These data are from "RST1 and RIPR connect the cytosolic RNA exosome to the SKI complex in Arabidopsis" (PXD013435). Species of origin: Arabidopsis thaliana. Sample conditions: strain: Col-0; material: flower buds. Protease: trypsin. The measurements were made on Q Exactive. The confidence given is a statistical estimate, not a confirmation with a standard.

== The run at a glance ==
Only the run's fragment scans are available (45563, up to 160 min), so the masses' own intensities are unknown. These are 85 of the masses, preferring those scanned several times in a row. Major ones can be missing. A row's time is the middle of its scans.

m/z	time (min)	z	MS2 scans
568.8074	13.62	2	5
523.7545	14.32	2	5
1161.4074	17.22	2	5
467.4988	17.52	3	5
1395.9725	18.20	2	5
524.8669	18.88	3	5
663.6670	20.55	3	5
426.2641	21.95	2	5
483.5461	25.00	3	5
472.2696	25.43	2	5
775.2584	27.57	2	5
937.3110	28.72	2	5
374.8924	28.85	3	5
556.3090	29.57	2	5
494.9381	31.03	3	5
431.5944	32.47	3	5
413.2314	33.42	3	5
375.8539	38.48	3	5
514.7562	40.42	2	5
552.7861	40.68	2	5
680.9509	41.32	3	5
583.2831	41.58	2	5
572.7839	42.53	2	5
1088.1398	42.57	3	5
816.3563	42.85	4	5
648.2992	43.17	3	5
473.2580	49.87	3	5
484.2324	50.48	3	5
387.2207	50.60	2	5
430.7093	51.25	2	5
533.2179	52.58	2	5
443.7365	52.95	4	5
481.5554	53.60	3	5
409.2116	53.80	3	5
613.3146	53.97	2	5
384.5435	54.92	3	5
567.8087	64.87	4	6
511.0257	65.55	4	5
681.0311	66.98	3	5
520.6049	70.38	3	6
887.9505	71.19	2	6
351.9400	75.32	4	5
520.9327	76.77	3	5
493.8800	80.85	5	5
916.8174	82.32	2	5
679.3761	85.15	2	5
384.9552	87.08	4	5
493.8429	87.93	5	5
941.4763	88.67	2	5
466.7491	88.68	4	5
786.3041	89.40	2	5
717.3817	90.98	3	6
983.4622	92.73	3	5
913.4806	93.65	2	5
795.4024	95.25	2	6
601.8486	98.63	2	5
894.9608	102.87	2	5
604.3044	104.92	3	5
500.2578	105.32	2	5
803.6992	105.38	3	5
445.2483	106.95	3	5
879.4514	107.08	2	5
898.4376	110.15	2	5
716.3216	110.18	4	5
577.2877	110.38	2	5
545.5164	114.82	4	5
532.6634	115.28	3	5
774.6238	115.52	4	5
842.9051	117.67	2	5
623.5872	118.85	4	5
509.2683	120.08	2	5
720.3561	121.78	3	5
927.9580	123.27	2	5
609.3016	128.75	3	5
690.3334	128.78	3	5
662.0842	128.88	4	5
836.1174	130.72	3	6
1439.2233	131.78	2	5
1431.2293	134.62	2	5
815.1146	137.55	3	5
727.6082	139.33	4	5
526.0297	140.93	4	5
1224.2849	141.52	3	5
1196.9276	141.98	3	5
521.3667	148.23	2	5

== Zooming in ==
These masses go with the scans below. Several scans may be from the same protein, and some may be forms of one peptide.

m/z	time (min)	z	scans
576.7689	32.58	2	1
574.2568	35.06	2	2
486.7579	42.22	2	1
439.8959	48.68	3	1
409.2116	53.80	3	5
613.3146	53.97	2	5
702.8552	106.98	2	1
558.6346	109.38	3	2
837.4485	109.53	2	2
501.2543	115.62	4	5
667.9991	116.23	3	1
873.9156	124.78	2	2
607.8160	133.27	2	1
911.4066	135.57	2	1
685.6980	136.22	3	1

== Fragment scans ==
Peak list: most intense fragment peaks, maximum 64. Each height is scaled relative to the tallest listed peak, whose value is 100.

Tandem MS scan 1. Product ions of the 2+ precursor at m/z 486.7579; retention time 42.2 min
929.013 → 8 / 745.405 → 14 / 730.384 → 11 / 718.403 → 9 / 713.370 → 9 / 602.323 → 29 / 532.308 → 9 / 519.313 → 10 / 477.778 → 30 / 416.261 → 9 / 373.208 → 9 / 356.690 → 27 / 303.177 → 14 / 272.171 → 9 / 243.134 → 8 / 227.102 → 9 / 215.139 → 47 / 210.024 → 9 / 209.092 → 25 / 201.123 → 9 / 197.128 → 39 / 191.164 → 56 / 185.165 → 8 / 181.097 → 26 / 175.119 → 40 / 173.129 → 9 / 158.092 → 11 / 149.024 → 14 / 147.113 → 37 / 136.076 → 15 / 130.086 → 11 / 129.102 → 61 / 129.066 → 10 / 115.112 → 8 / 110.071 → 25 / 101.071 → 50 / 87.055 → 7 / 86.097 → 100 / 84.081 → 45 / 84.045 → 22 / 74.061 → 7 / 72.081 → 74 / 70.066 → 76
Explained peaks: 175.119 is y1 +R, 303.177 is y2 +Q, 416.261 is y3 +L, 602.323 is y5 +DA, 730.384 is y6 +Q, 243.134 is b2 +EI, 158.092 is y1-NH3, 356.690 is y6-H2O 2+, 215.139 is a2, 84.045 is imm. E-H2O, 86.097 is imm. L/I, 101.071 is imm. Q
Match: EIQDALQR 98%
Source protein: V-type proton ATPase subunit a3 (VHA-a3, Q8W4S4)

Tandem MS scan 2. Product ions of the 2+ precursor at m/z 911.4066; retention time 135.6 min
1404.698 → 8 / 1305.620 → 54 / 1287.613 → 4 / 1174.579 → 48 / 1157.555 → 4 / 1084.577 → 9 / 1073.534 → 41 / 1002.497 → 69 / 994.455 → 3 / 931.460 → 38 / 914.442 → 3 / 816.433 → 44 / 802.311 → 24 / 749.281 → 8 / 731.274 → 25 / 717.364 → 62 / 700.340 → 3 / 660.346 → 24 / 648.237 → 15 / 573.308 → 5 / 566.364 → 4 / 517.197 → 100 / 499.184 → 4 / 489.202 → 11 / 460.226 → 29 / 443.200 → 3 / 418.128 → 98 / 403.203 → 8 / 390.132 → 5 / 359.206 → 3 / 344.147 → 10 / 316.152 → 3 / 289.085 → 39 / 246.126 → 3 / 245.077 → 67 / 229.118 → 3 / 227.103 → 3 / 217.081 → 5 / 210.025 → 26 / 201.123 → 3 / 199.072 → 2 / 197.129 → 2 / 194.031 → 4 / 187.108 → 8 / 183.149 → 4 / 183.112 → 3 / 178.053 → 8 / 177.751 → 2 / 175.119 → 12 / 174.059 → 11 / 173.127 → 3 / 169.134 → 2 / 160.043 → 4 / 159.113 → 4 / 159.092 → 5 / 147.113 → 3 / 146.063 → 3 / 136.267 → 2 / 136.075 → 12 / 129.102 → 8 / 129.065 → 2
Explained peaks: 175.119 is y1 +R, 403.203 is y4 +GGN, 460.226 is y5 +G, 573.308 is y6 +L, 660.346 is y7 +S, 717.364 is y8 +G, 816.433 is y9 +V, 931.460 is y10 +D, 1002.497 is y11 +A, 1073.534 is y12 +A, 1174.579 is y13 +T, 1305.620 is y14 +M, 1404.698 is y15 +V, 174.059 is b1 +(ac)-M, 289.085 is b2 +D, 418.128 is b3 +E, 517.197 is b4 +V, 648.237 is b5 +M, 749.281 is b6 +T, 443.200 is y5-NH3, 700.340 is y8-NH3, 914.442 is y10-NH3, 1157.555 is y13-NH3, 1287.613 is y14-H2O, 499.184 is b4-H2O, 731.274 is b6-H2O, 802.311 is b7-H2O, 146.063 is a1, 390.132 is a3, 489.202 is a4, 173.127 is int. SL-CO, 183.112 is int. SL-H2O, 201.123 is int. SL, 217.081 is int. DE-CO, 229.118 is int. EV, 245.077 is int. DE, 344.147 is int. DEV
Match: (ac)-MDEVMTAADVGSLGGGNR 99%
Source protein: Acid phosphatase/vanadium-dependent haloperoxidase-related protein (AXX17_At3g23170, A0A178VGM3)

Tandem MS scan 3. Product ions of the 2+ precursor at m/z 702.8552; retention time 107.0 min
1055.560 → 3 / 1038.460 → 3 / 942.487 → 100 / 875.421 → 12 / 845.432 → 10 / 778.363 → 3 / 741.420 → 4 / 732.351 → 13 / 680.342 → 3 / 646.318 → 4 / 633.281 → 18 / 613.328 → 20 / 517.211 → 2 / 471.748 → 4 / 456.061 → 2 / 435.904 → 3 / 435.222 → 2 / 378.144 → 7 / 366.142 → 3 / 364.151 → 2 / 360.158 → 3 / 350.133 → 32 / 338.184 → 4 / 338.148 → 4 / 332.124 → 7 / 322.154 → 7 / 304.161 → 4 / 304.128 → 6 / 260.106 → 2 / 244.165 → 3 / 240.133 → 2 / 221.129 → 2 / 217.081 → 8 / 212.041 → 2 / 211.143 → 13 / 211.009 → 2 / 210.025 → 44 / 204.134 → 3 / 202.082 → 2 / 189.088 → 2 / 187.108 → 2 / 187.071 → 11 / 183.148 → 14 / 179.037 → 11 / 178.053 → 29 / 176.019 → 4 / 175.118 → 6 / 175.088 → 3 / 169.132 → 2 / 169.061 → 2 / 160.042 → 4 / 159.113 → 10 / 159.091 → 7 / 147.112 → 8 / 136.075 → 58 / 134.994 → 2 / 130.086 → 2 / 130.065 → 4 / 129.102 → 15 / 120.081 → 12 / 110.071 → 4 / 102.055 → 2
Explained peaks: 175.118 is y1 +R, 304.161 is y2 +E, 633.281 is y5 +AEE, 732.351 is y6 +V, 845.432 is y7 +L, 942.487 is y8 +P, 471.748 is y8 2+, 1055.560 is y9 +L, 187.071 is b2 +EG, 350.133 is b3 +Y, 169.061 is b2-H2O, 332.124 is b3-H2O, 102.055 is a1, 183.148 is int. LP-CO, 211.143 is int. LP, 136.075 is imm. Y
Match: EGYLPLVAEEER 99%
Source protein: Polypyrimidine tract-binding-like protein (C24_LOCUS23040, A0A5S9Y749)

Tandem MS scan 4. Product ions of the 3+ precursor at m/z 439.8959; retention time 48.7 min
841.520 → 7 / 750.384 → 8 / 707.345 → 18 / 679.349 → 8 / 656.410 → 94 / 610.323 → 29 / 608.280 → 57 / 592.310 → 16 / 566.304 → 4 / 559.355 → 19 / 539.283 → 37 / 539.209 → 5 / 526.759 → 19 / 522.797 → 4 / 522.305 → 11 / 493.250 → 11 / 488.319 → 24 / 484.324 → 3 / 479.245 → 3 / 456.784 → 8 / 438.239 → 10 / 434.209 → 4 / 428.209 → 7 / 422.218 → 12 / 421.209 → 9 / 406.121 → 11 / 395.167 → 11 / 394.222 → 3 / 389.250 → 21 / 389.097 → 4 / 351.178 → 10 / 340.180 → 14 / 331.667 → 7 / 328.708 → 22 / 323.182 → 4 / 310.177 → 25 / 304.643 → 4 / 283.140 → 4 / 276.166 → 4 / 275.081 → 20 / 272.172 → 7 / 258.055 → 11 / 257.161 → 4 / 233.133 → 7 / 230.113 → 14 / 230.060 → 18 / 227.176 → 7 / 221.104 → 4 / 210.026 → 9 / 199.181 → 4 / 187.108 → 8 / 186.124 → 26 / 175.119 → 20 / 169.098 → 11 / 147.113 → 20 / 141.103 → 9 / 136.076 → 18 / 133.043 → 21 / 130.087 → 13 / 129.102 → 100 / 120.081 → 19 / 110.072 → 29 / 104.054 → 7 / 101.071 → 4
Explained peaks: 175.119 is y1 +R, 276.166 is y2 +T, 389.250 is y3 +L, 488.319 is y4 +V, 559.355 is y5 +A, 656.410 is y6 +P, 328.708 is y6 2+, 841.520 is y8 +GK, 456.784 is y9 2+ +A, 522.305 is y10 2+ +M, 275.081 is b2 +C(cam)N, 406.121 is b3 +M, 186.124 is y3-H2O 2+, 258.055 is b2-NH3, 389.097 is b3-NH3, 133.043 is a1, 257.161 is int. AGK, 104.054 is imm. M
Match: C(cam)NMAGKPAVLTR 99%
Source protein: Pyruvate kinase (At2g36580, Q9SJQ0)
Another precursor seems to contribute: GGVHAADVATQYK/3 at m/z 439.56, with 147.113 is y1, 310.177 is y2, 351.178 is b4, 422.218 is b5, 493.250 is b6, 539.283 is y4, 608.280 is b7, 610.323 is y5, 707.345 is b8

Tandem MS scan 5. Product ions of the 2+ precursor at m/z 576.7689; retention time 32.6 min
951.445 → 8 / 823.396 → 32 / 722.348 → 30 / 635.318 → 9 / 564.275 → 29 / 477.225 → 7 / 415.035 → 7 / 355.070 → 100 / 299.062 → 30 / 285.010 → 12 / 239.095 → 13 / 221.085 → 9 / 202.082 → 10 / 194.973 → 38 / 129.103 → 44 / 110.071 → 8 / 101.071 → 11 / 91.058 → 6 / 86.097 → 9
Explained peaks: 564.275 is y4, 635.318 is y5 +A, 722.348 is y6 +S, 823.396 is y7 +T, 951.445 is y8 +Q, 202.082 is b2 +SN, 101.071 is imm. Q
Match: SNQTSAPEYR 99%
Source protein: Protein FORGETTER 1 (FGT1, F4IF36)

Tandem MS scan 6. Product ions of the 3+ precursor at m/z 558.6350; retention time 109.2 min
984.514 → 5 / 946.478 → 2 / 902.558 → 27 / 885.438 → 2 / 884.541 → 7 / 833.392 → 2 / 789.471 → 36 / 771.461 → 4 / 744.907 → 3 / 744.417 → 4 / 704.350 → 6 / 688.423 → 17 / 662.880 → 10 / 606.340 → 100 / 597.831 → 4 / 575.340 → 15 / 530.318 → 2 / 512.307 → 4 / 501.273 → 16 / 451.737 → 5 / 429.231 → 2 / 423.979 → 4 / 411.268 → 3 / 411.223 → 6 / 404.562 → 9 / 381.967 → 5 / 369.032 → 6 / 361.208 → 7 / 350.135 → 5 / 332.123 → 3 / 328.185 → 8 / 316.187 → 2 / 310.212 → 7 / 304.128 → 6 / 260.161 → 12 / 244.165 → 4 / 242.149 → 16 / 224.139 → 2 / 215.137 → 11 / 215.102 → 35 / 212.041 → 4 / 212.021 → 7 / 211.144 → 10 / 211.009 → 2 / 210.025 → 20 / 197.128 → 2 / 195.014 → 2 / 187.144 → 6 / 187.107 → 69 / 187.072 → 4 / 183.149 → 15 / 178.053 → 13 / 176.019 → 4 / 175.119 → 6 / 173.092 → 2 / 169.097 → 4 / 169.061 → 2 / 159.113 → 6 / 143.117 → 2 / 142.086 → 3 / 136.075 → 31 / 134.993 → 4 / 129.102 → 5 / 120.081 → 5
Relative to scan 3, the neutral mass is about 269.19 Da heavier. The peaks in common include that scan's b2, b3 and y1. Shifted by that mass, divided by the ion's charge: scan 3's y8 2+ to 606.340 (y10 2+ here).
Explained peaks: 175.119 is y1 +R, 451.737 is y7 2+, 501.273 is y8 2+ +V, 606.340 is y10 2+ +PL, 662.880 is y11 2+ +L, 744.417 is y12 2+ +Y, 187.072 is b2 +EG, 350.135 is b3 +Y, 885.438 is y7-NH3, 984.514 is y8-NH3, 597.831 is y10-NH3 2+, 169.061 is b2-H2O, 332.123 is b3-H2O, 310.212 is int. PLV, 136.075 is imm. Y
Match: EGYLPLVAEEERIR 90%
Source protein: Polypyrimidine tract-binding-like protein (C24_LOCUS23040, A0A5S9Y749)

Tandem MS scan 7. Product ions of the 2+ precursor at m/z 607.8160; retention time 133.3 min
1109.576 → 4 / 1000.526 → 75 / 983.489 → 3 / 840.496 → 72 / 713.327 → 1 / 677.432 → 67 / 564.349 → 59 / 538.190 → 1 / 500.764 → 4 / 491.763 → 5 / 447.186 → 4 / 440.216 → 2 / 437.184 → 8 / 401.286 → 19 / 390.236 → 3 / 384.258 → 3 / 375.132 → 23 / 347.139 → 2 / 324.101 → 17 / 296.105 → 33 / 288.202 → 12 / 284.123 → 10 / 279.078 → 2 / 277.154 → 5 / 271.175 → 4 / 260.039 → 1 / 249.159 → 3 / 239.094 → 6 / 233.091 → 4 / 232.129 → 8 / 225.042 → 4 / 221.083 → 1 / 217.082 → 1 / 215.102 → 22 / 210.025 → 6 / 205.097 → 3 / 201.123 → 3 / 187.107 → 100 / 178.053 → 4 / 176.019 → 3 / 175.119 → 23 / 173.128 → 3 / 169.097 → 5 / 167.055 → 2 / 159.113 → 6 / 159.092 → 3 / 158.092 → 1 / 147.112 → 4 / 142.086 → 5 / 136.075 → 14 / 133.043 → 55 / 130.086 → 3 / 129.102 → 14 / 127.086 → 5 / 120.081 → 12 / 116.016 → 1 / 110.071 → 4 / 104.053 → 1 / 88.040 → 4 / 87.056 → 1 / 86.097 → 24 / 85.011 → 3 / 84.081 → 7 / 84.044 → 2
Explained peaks: 175.119 is y1 +R, 288.202 is y2 +L, 401.286 is y3 +L, 564.349 is y4 +Y, 677.432 is y5 +L, 840.496 is y6 +Y, 1000.526 is y7 +C(cam), 500.764 is y7 2+, 215.102 is b2 +DV, 375.132 is b3 +C(cam), 538.190 is b4 +Y, 158.092 is y1-NH3, 271.175 is y2-NH3, 384.258 is y3-NH3, 88.040 is a1, 187.107 is a2, 347.139 is a3, 249.159 is int. YL-CO, 277.154 is int. YL, 296.105 is int. C(cam)Y-CO, 324.101 is int. C(cam)Y, 390.236 is int. LYL, 437.184 is int. C(cam)YL, 440.216 is int. YLY, 86.097 is imm. L/I, 133.043 is imm. C(cam), 136.075 is imm. Y
Match: DVC(cam)YLYLLR 99%
Source protein: Embryo-specific protein ATS3A (ATS3A, Q681K2)

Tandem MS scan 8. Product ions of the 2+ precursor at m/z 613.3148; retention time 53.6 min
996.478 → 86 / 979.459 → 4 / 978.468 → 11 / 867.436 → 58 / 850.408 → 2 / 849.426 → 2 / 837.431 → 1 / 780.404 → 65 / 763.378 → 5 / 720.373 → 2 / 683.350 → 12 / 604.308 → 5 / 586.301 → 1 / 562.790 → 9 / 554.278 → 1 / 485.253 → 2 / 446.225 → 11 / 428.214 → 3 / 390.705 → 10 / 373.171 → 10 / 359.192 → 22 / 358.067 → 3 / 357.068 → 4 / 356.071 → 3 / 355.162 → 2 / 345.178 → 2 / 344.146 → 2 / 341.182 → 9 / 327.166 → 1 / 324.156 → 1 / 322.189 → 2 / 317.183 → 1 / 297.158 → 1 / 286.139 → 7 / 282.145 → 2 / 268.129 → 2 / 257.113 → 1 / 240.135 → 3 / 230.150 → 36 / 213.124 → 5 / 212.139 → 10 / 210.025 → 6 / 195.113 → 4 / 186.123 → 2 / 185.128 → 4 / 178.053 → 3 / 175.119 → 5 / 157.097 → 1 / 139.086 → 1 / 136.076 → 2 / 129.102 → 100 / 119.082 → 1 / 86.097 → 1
Explained peaks: 175.119 is y1 +R, 322.189 is y2 +F, 485.253 is y3 +Y, 586.301 is y4 +T, 683.350 is y5 +P, 780.404 is y6 +P, 390.705 is y6 2+, 867.436 is y7 +S, 996.478 is y8 +E, 562.790 is y9 2+ +K, 230.150 is b2 +TK, 359.192 is b3 +E, 446.225 is b4 +S, 763.378 is y6-NH3, 849.426 is y7-H2O, 850.408 is y7-NH3, 978.468 is y8-H2O, 979.459 is y8-NH3, 554.278 is y9-NH3 2+, 212.139 is b2-H2O, 213.124 is b2-NH3, 341.182 is b3-H2O, 428.214 is b4-H2O, 604.308 is parent-H2O 2+, 195.113 is int. PP, 282.145 is int. SPP, 327.166 is int. KES-H2O, 345.178 is int. KES, 136.076 is imm. Y
Match: TKESPPTYFR 99%
Source protein: V-type proton ATPase subunit a3 (VHA-a3, Q8W4S4)

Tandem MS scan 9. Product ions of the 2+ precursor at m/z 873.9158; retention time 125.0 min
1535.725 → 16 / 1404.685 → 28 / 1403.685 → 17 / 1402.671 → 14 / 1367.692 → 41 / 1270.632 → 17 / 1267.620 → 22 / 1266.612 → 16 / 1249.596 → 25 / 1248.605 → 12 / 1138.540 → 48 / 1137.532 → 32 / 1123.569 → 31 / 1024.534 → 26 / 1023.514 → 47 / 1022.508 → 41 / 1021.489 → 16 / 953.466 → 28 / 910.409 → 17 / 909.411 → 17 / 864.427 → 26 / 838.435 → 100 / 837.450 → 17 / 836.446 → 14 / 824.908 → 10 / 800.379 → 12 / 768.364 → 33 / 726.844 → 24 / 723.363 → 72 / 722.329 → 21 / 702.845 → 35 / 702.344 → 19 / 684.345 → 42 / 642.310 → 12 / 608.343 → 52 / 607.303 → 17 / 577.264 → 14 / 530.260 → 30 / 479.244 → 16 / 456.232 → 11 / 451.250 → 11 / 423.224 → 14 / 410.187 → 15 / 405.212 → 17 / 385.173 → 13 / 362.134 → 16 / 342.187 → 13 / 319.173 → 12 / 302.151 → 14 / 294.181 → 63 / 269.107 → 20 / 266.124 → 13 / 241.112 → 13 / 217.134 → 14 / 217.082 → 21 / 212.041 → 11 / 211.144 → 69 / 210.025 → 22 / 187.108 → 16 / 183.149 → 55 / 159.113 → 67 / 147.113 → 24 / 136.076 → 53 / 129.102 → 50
Explained peaks: 319.173 is y3 +GSR, 456.232 is y4 +H, 642.310 is y5 +W, 838.435 is y7 +PV, 953.466 is y8 +D, 1123.569 is y10 +GL, 1270.632 is y11 +F, 1367.692 is y12 +P, 684.345 is y12 2+, 217.082 is b2 +DT, 909.411 is b8, 302.151 is y3-NH3, 723.363 is y6-H2O, 362.134 is b3-H2O, 530.260 is int. PFGLD, 136.076 is imm. Y, 910.409 is b8 isotope
Match: DTYPFGLDPVWHGSR 99%
Source protein: V-type proton ATPase subunit a3 (VHA-a3, Q8W4S4)

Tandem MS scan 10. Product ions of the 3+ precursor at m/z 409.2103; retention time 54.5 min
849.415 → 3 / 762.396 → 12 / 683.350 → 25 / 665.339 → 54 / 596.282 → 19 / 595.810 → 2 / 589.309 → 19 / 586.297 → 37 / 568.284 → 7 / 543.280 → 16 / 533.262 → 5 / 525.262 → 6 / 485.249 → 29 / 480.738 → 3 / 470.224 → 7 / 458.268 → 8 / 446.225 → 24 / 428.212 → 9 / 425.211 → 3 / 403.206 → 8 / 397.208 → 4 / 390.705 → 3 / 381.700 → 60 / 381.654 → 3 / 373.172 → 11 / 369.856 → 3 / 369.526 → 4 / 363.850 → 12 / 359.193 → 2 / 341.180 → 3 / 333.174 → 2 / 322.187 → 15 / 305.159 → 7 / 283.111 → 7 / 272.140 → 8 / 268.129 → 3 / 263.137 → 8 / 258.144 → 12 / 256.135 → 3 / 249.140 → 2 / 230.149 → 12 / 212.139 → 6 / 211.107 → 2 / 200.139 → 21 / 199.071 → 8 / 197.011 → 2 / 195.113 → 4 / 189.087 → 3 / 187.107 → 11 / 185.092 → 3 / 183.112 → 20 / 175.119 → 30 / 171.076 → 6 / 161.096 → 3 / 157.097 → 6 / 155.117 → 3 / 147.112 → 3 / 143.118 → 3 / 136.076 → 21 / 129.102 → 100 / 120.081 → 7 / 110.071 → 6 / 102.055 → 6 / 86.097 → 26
The same neutral mass as scan 8, at another charge. The peaks in common include scan 8's b3, b4, y1, y2, y3, y4, y5 and y6 2+.
Explained peaks: 175.119 is y1 +R, 322.187 is y2 +F, 485.249 is y3 +Y, 586.297 is y4 +T, 683.350 is y5 +P, 390.705 is y6 2+ +P, 230.149 is b2 +TK, 359.193 is b3 +E, 446.225 is b4 +S, 543.280 is b5 +P, 272.140 is b5 2+, 305.159 is y2-NH3, 568.284 is y4-H2O, 665.339 is y5-H2O, 333.174 is y5-H2O 2+, 762.396 is y6-H2O, 381.700 is y6-H2O 2+, 425.211 is y7-H2O 2+, 212.139 is b2-H2O, 341.180 is b3-H2O, 428.212 is b4-H2O, 525.262 is b5-H2O, 263.137 is b5-H2O 2+, 403.206 is parent-H2O 3+, 157.097 is int. SP-CO, 185.092 is int. SP, 195.113 is int. PP, 258.144 is int. KE, 102.055 is imm. E, 120.081 is imm. F, 136.076 is imm. Y
Match: TKESPPTYFR 99%
Source protein: V-type proton ATPase subunit a3 (VHA-a3, Q8W4S4)

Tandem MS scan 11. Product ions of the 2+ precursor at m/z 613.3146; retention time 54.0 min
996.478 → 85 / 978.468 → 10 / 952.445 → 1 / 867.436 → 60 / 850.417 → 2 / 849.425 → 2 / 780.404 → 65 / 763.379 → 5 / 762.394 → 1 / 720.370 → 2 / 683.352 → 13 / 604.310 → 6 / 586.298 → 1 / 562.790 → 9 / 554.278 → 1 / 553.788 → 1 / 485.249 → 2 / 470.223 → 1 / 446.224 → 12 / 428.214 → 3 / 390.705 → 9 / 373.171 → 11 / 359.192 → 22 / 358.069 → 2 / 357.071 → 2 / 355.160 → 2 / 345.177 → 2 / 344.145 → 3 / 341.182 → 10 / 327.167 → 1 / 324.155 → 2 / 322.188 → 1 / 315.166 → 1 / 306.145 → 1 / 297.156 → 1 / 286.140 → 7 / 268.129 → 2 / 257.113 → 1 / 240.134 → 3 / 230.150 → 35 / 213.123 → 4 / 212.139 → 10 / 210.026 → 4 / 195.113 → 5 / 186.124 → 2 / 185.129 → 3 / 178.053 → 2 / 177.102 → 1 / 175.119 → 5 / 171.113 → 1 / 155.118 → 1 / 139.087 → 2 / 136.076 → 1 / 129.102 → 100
Same precursor as scan 8 and at about the same time. Recurring here: scan 8's y3, y4, y5, y6, y6 2+, y7, y8 and y9 2+.
Explained peaks: 175.119 is y1 +R, 322.188 is y2 +F, 485.249 is y3 +Y, 586.298 is y4 +T, 683.352 is y5 +P, 780.404 is y6 +P, 390.705 is y6 2+, 867.436 is y7 +S, 996.478 is y8 +E, 562.790 is y9 2+ +K, 230.150 is b2 +TK, 359.192 is b3 +E, 446.224 is b4 +S, 762.394 is y6-H2O, 763.379 is y6-NH3, 849.425 is y7-H2O, 978.468 is y8-H2O, 553.788 is y9-H2O 2+, 554.278 is y9-NH3 2+, 212.139 is b2-H2O, 213.123 is b2-NH3, 341.182 is b3-H2O, 428.214 is b4-H2O, 604.310 is parent-H2O 2+, 195.113 is int. PP, 327.167 is int. KES-H2O, 345.177 is int. KES, 136.076 is imm. Y
Match: TKESPPTYFR 99%
Source protein: V-type proton ATPase subunit a3 (VHA-a3, Q8W4S4)

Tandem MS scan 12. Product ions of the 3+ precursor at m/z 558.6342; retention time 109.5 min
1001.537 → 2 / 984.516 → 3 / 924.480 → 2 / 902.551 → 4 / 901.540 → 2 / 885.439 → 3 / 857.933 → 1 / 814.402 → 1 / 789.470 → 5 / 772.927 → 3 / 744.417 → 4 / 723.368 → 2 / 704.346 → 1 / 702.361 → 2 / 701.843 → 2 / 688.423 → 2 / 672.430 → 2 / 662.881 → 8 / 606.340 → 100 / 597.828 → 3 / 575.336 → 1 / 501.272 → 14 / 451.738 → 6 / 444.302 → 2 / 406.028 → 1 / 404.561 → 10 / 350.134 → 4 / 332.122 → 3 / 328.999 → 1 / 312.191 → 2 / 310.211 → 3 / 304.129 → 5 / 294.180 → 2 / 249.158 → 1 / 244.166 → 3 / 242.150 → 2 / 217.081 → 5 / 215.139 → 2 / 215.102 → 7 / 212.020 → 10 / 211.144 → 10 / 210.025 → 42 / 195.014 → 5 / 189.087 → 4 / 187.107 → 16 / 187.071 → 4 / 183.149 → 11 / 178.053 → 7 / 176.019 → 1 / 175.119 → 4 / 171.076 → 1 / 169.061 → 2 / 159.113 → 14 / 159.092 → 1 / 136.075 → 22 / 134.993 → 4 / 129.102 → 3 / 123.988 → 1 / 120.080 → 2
The same precursor as scan 6 and at about the same time. The peaks in common include scan 6's b2, b3, y1, y7 2+, y8 2+, y10 2+, y11 2+ and y12 2+.
Explained peaks: 175.119 is y1 +R, 444.302 is y3 +RI, 451.738 is y7 2+, 1001.537 is y8 +V, 501.272 is y8 2+, 606.340 is y10 2+ +PL, 662.881 is y11 2+ +L, 744.417 is y12 2+ +Y, 772.927 is y13 2+ +G, 187.071 is b2 +EG, 350.134 is b3 +Y, 814.402 is y6-NH3, 885.439 is y7-NH3, 984.516 is y8-NH3, 597.828 is y10-NH3 2+, 169.061 is b2-H2O, 332.122 is b3-H2O, 183.149 is int. LP-CO, 211.144 is int. LP, 310.211 is int. PLV, 136.075 is imm. Y
Match: EGYLPLVAEEERIR 99%
Source protein: Polypyrimidine tract-binding-like protein (C24_LOCUS23040, A0A5S9Y749)

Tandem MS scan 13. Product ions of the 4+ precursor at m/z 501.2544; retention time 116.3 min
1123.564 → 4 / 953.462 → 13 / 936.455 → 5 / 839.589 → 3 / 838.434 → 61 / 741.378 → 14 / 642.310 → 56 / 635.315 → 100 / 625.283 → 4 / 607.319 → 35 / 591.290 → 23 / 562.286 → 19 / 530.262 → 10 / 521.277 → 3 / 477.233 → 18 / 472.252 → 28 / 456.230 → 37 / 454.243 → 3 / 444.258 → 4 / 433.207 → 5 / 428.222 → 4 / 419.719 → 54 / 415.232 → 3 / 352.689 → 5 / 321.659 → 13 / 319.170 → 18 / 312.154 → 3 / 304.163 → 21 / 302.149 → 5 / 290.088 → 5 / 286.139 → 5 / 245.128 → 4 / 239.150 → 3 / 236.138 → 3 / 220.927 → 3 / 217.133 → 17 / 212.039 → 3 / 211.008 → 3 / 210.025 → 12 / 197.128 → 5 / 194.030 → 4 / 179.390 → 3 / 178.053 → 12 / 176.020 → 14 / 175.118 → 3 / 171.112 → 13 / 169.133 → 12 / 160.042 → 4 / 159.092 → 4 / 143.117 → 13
Compared with scan 9, this peptide measures about 255.17 Da heavier. The peaks in common include that scan's y3, y4, y5, y7, y8 and y10. Moved by the same mass: scan 9's b2 to 472.252 (b4 here).
Explained peaks: 175.118 is y1 +R, 319.170 is y3 +GS, 456.230 is y4 +H, 642.310 is y5 +W, 321.659 is y5 2+, 741.378 is y6 +V, 838.434 is y7 +P, 419.719 is y7 2+, 953.462 is y8 +D, 477.233 is y8 2+, 1123.564 is y10 +GL, 562.286 is y10 2+, 472.252 is b4, 635.315 is b5 +Y, 936.455 is b8 +PFG, 245.128 is y2-NH3, 302.149 is y3-NH3, 625.283 is y5-NH3, 239.150 is b2-NH3, 454.243 is b4-H2O, 444.258 is a4, 607.319 is a5, 143.117 is int. GL-CO, 169.133 is int. PV-CO, 171.112 is int. GL, 197.128 is int. PV, 286.139 is int. GLD, 312.154 is int. DPV, 415.232 is int. PFGL, 433.207 is int. FGLD, 530.262 is int. PFGLD, 159.092 is imm. W
Match: VRDTYPFGLDPVWHGSR 99%
Source protein: V-type proton ATPase subunit a3 (VHA-a3, Q8W4S4)

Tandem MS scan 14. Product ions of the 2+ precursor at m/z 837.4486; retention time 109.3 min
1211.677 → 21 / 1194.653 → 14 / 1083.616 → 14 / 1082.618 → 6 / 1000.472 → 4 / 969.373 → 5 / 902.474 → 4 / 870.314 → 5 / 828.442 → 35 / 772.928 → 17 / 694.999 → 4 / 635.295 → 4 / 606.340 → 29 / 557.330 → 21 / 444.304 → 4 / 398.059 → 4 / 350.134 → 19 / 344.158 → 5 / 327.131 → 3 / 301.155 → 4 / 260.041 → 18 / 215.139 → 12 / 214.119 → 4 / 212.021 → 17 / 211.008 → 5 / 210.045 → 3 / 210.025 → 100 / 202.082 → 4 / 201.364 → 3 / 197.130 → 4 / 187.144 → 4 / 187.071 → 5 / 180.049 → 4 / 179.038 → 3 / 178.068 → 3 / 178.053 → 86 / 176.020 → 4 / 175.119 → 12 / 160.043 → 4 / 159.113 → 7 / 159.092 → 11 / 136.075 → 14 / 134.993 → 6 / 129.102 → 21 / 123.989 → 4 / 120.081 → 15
The same neutral mass as scan 6, in a different charge state and at about the same time. Recurring here: that scan's b2, b3, y1 and y10 2+.
Explained peaks: 175.119 is y1 +R, 444.304 is y3 +RI, 902.474 is y7, 1211.677 is y10 +PLV, 606.340 is y10 2+, 772.928 is y13 2+ +GYL, 187.071 is b2 +EG, 350.134 is b3 +Y, 1194.653 is y10-NH3, 828.442 is parent-H2O 2+, 136.075 is imm. Y
Match: EGYLPLVAEEERIR 99%
Source protein: Polypyrimidine tract-binding-like protein (C24_LOCUS23040, A0A5S9Y749)

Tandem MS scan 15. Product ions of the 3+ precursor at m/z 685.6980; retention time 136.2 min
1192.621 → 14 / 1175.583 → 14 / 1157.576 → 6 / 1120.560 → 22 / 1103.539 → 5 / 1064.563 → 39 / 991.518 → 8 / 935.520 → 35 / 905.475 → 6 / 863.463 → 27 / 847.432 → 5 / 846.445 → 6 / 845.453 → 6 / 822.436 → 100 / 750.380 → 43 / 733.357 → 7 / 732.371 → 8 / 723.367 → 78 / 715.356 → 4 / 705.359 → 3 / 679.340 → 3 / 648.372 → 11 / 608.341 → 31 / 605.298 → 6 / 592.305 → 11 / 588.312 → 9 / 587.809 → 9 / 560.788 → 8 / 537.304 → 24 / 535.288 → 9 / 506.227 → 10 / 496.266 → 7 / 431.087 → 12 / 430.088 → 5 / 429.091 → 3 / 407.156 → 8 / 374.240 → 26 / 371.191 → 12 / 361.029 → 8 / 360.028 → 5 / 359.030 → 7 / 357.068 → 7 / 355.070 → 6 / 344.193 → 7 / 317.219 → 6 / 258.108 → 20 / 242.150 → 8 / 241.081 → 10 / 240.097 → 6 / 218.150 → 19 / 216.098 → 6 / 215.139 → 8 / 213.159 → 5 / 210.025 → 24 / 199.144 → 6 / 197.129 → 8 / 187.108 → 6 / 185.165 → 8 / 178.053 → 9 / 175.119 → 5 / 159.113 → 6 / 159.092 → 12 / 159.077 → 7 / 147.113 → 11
Explained peaks: 147.113 is y1 +K, 218.150 is y2 +A, 317.219 is y3 +V, 159.113 is y3 2+, 374.240 is y4 +G, 537.304 is y5 +Y, 608.341 is y6 +A, 723.367 is y7 +D, 822.436 is y8 +V, 935.520 is y9 +I, 1064.563 is y10 +E, 1192.621 is y11 +Q, 216.098 is b2 +TN, 344.193 is b3 +K, 592.305 is b5 +FT, 679.340 is b6 +S, 750.380 is b7 +A, 863.463 is b8 +I, 991.518 is b9 +Q, 496.266 is b9 2+, 1120.560 is b10 +E, 560.788 is b10 2+, 705.359 is y7-H2O, 1175.583 is y11-NH3, 587.809 is y11-H2O 2+, 732.371 is b7-H2O, 733.357 is b7-NH3, 845.453 is b8-H2O, 1103.539 is b10-NH3, 159.077 is int. SA, 185.165 is int. IV-CO, 213.159 is int. IV, 240.097 is int. QE-H2O, 242.150 is int. IQ, 258.108 is int. QE, 371.191 is int. IQE, 407.156 is int. DAYG, 588.312 is y11-H2O 2+ isotope
Match: TNKFTSAIQEIVDAYGVAK 99%
Source protein: V-type proton ATPase subunit a3 (VHA-a3, Q8W4S4)

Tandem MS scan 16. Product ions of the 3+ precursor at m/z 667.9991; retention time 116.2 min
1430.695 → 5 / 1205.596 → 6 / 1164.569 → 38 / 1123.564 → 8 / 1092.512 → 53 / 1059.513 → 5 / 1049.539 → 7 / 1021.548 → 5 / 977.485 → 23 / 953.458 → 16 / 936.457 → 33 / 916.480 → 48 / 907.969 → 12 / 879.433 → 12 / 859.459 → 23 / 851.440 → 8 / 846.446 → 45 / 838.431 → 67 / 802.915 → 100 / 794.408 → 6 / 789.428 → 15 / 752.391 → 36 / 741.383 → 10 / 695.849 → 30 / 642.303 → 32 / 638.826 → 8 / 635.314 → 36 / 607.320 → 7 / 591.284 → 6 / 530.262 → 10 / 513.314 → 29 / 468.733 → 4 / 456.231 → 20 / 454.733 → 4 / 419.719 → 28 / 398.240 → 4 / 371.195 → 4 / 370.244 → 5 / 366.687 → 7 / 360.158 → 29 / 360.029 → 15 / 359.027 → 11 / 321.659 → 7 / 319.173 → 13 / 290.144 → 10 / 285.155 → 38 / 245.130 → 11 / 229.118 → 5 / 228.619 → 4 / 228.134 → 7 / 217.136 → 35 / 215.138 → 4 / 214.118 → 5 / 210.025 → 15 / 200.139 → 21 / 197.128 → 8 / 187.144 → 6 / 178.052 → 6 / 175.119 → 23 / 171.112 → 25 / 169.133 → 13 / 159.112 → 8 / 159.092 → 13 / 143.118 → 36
The same neutral mass as scan 13, at another charge and at about the same time. Shared peaks include scan 13's y3, y4, y5 2+, y6, y7, y7 2+, y8 and y10.
Explained peaks: 175.119 is y1 +R, 319.173 is y3 +GS, 456.231 is y4 +H, 228.619 is y4 2+, 321.659 is y5 2+ +W, 741.383 is y6 +V, 371.195 is y6 2+, 838.431 is y7 +P, 419.719 is y7 2+, 953.458 is y8 +D, 1123.564 is y10 +GL, 635.314 is b5, 366.687 is b6 2+ +P, 879.433 is b7 +F, 936.457 is b8 +G, 468.733 is b8 2+, 1049.539 is b9 +L, 1164.569 is b10 +D, 607.320 is a5, 851.440 is a7, 1021.548 is a9, 530.262 is int. PFGLD, 159.092 is imm. W
Match: VRDTYPFGLDPVWHGSR 90%
Source protein: V-type proton ATPase subunit a3 (VHA-a3, Q8W4S4)

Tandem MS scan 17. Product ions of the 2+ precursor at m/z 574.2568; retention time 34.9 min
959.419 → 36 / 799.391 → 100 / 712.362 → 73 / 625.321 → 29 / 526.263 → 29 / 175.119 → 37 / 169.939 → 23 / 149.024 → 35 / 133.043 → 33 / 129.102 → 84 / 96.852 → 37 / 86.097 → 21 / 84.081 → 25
Explained peaks: 175.119 is y1 +R, 526.263 is y4 +SYT, 625.321 is y5 +V, 712.362 is y6 +S, 799.391 is y7 +S, 959.419 is y8 +C(cam), 133.043 is imm. C(cam)
Match: TSC(cam)SSVSYTR 99%
Source protein: Embryo-specific protein ATS3A (ATS3A, Q681K2)

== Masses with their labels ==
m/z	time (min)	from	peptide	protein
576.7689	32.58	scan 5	SNQTSAPEYR	FGT1
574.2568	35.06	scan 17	TSC(cam)SSVSYTR	ATS3A
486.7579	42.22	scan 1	EIQDALQR	VHA-a3
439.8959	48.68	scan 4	C(cam)NMAGKPAVLTR	Pyruvate kinase (Q9SJQ0)
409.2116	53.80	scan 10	TKESPPTYFR	VHA-a3
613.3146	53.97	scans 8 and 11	TKESPPTYFR	VHA-a3
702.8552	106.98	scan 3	EGYLPLVAEEER	Polypyrimidine tract-binding-like protein (A0A5S9Y749)
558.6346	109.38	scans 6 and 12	EGYLPLVAEEERIR	Polypyrimidine tract-binding-like protein (A0A5S9Y749)
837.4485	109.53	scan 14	EGYLPLVAEEERIR	Polypyrimidine tract-binding-like protein (A0A5S9Y749)
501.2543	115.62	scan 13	VRDTYPFGLDPVWHGSR	VHA-a3
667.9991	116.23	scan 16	VRDTYPFGLDPVWHGSR	VHA-a3
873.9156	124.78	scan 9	DTYPFGLDPVWHGSR	VHA-a3
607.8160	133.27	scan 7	DVC(cam)YLYLLR	ATS3A
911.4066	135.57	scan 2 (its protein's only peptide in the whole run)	(ac)-MDEVMTAADVGSLGGGNR	Acid phosphatase/vanadium-dependent haloperoxidase-related protein (A0A178VGM3) (rests on one peptide)
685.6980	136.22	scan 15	TNKFTSAIQEIVDAYGVAK	VHA-a3

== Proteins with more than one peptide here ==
- Scans 1, 8, 9, 10, 11, 13, 15 and 16: 5 peptides of V-type proton ATPase subunit a3 (VHA-a3, Q8W4S4). These scans cover residues 355-362, 380-408 and 520-536 of its 821 residues.
- Scans 3, 6, 12 and 14: 2 peptides of Polypyrimidine tract-binding-like protein (C24_LOCUS23040, A0A5S9Y749). These scans cover residues 257-270 of its 316 residues.
- Scans 7 and 17: 2 peptides of Embryo-specific protein ATS3A (ATS3A, Q681K2). These scans cover residues 56-65 and 110-118 of its 179 residues.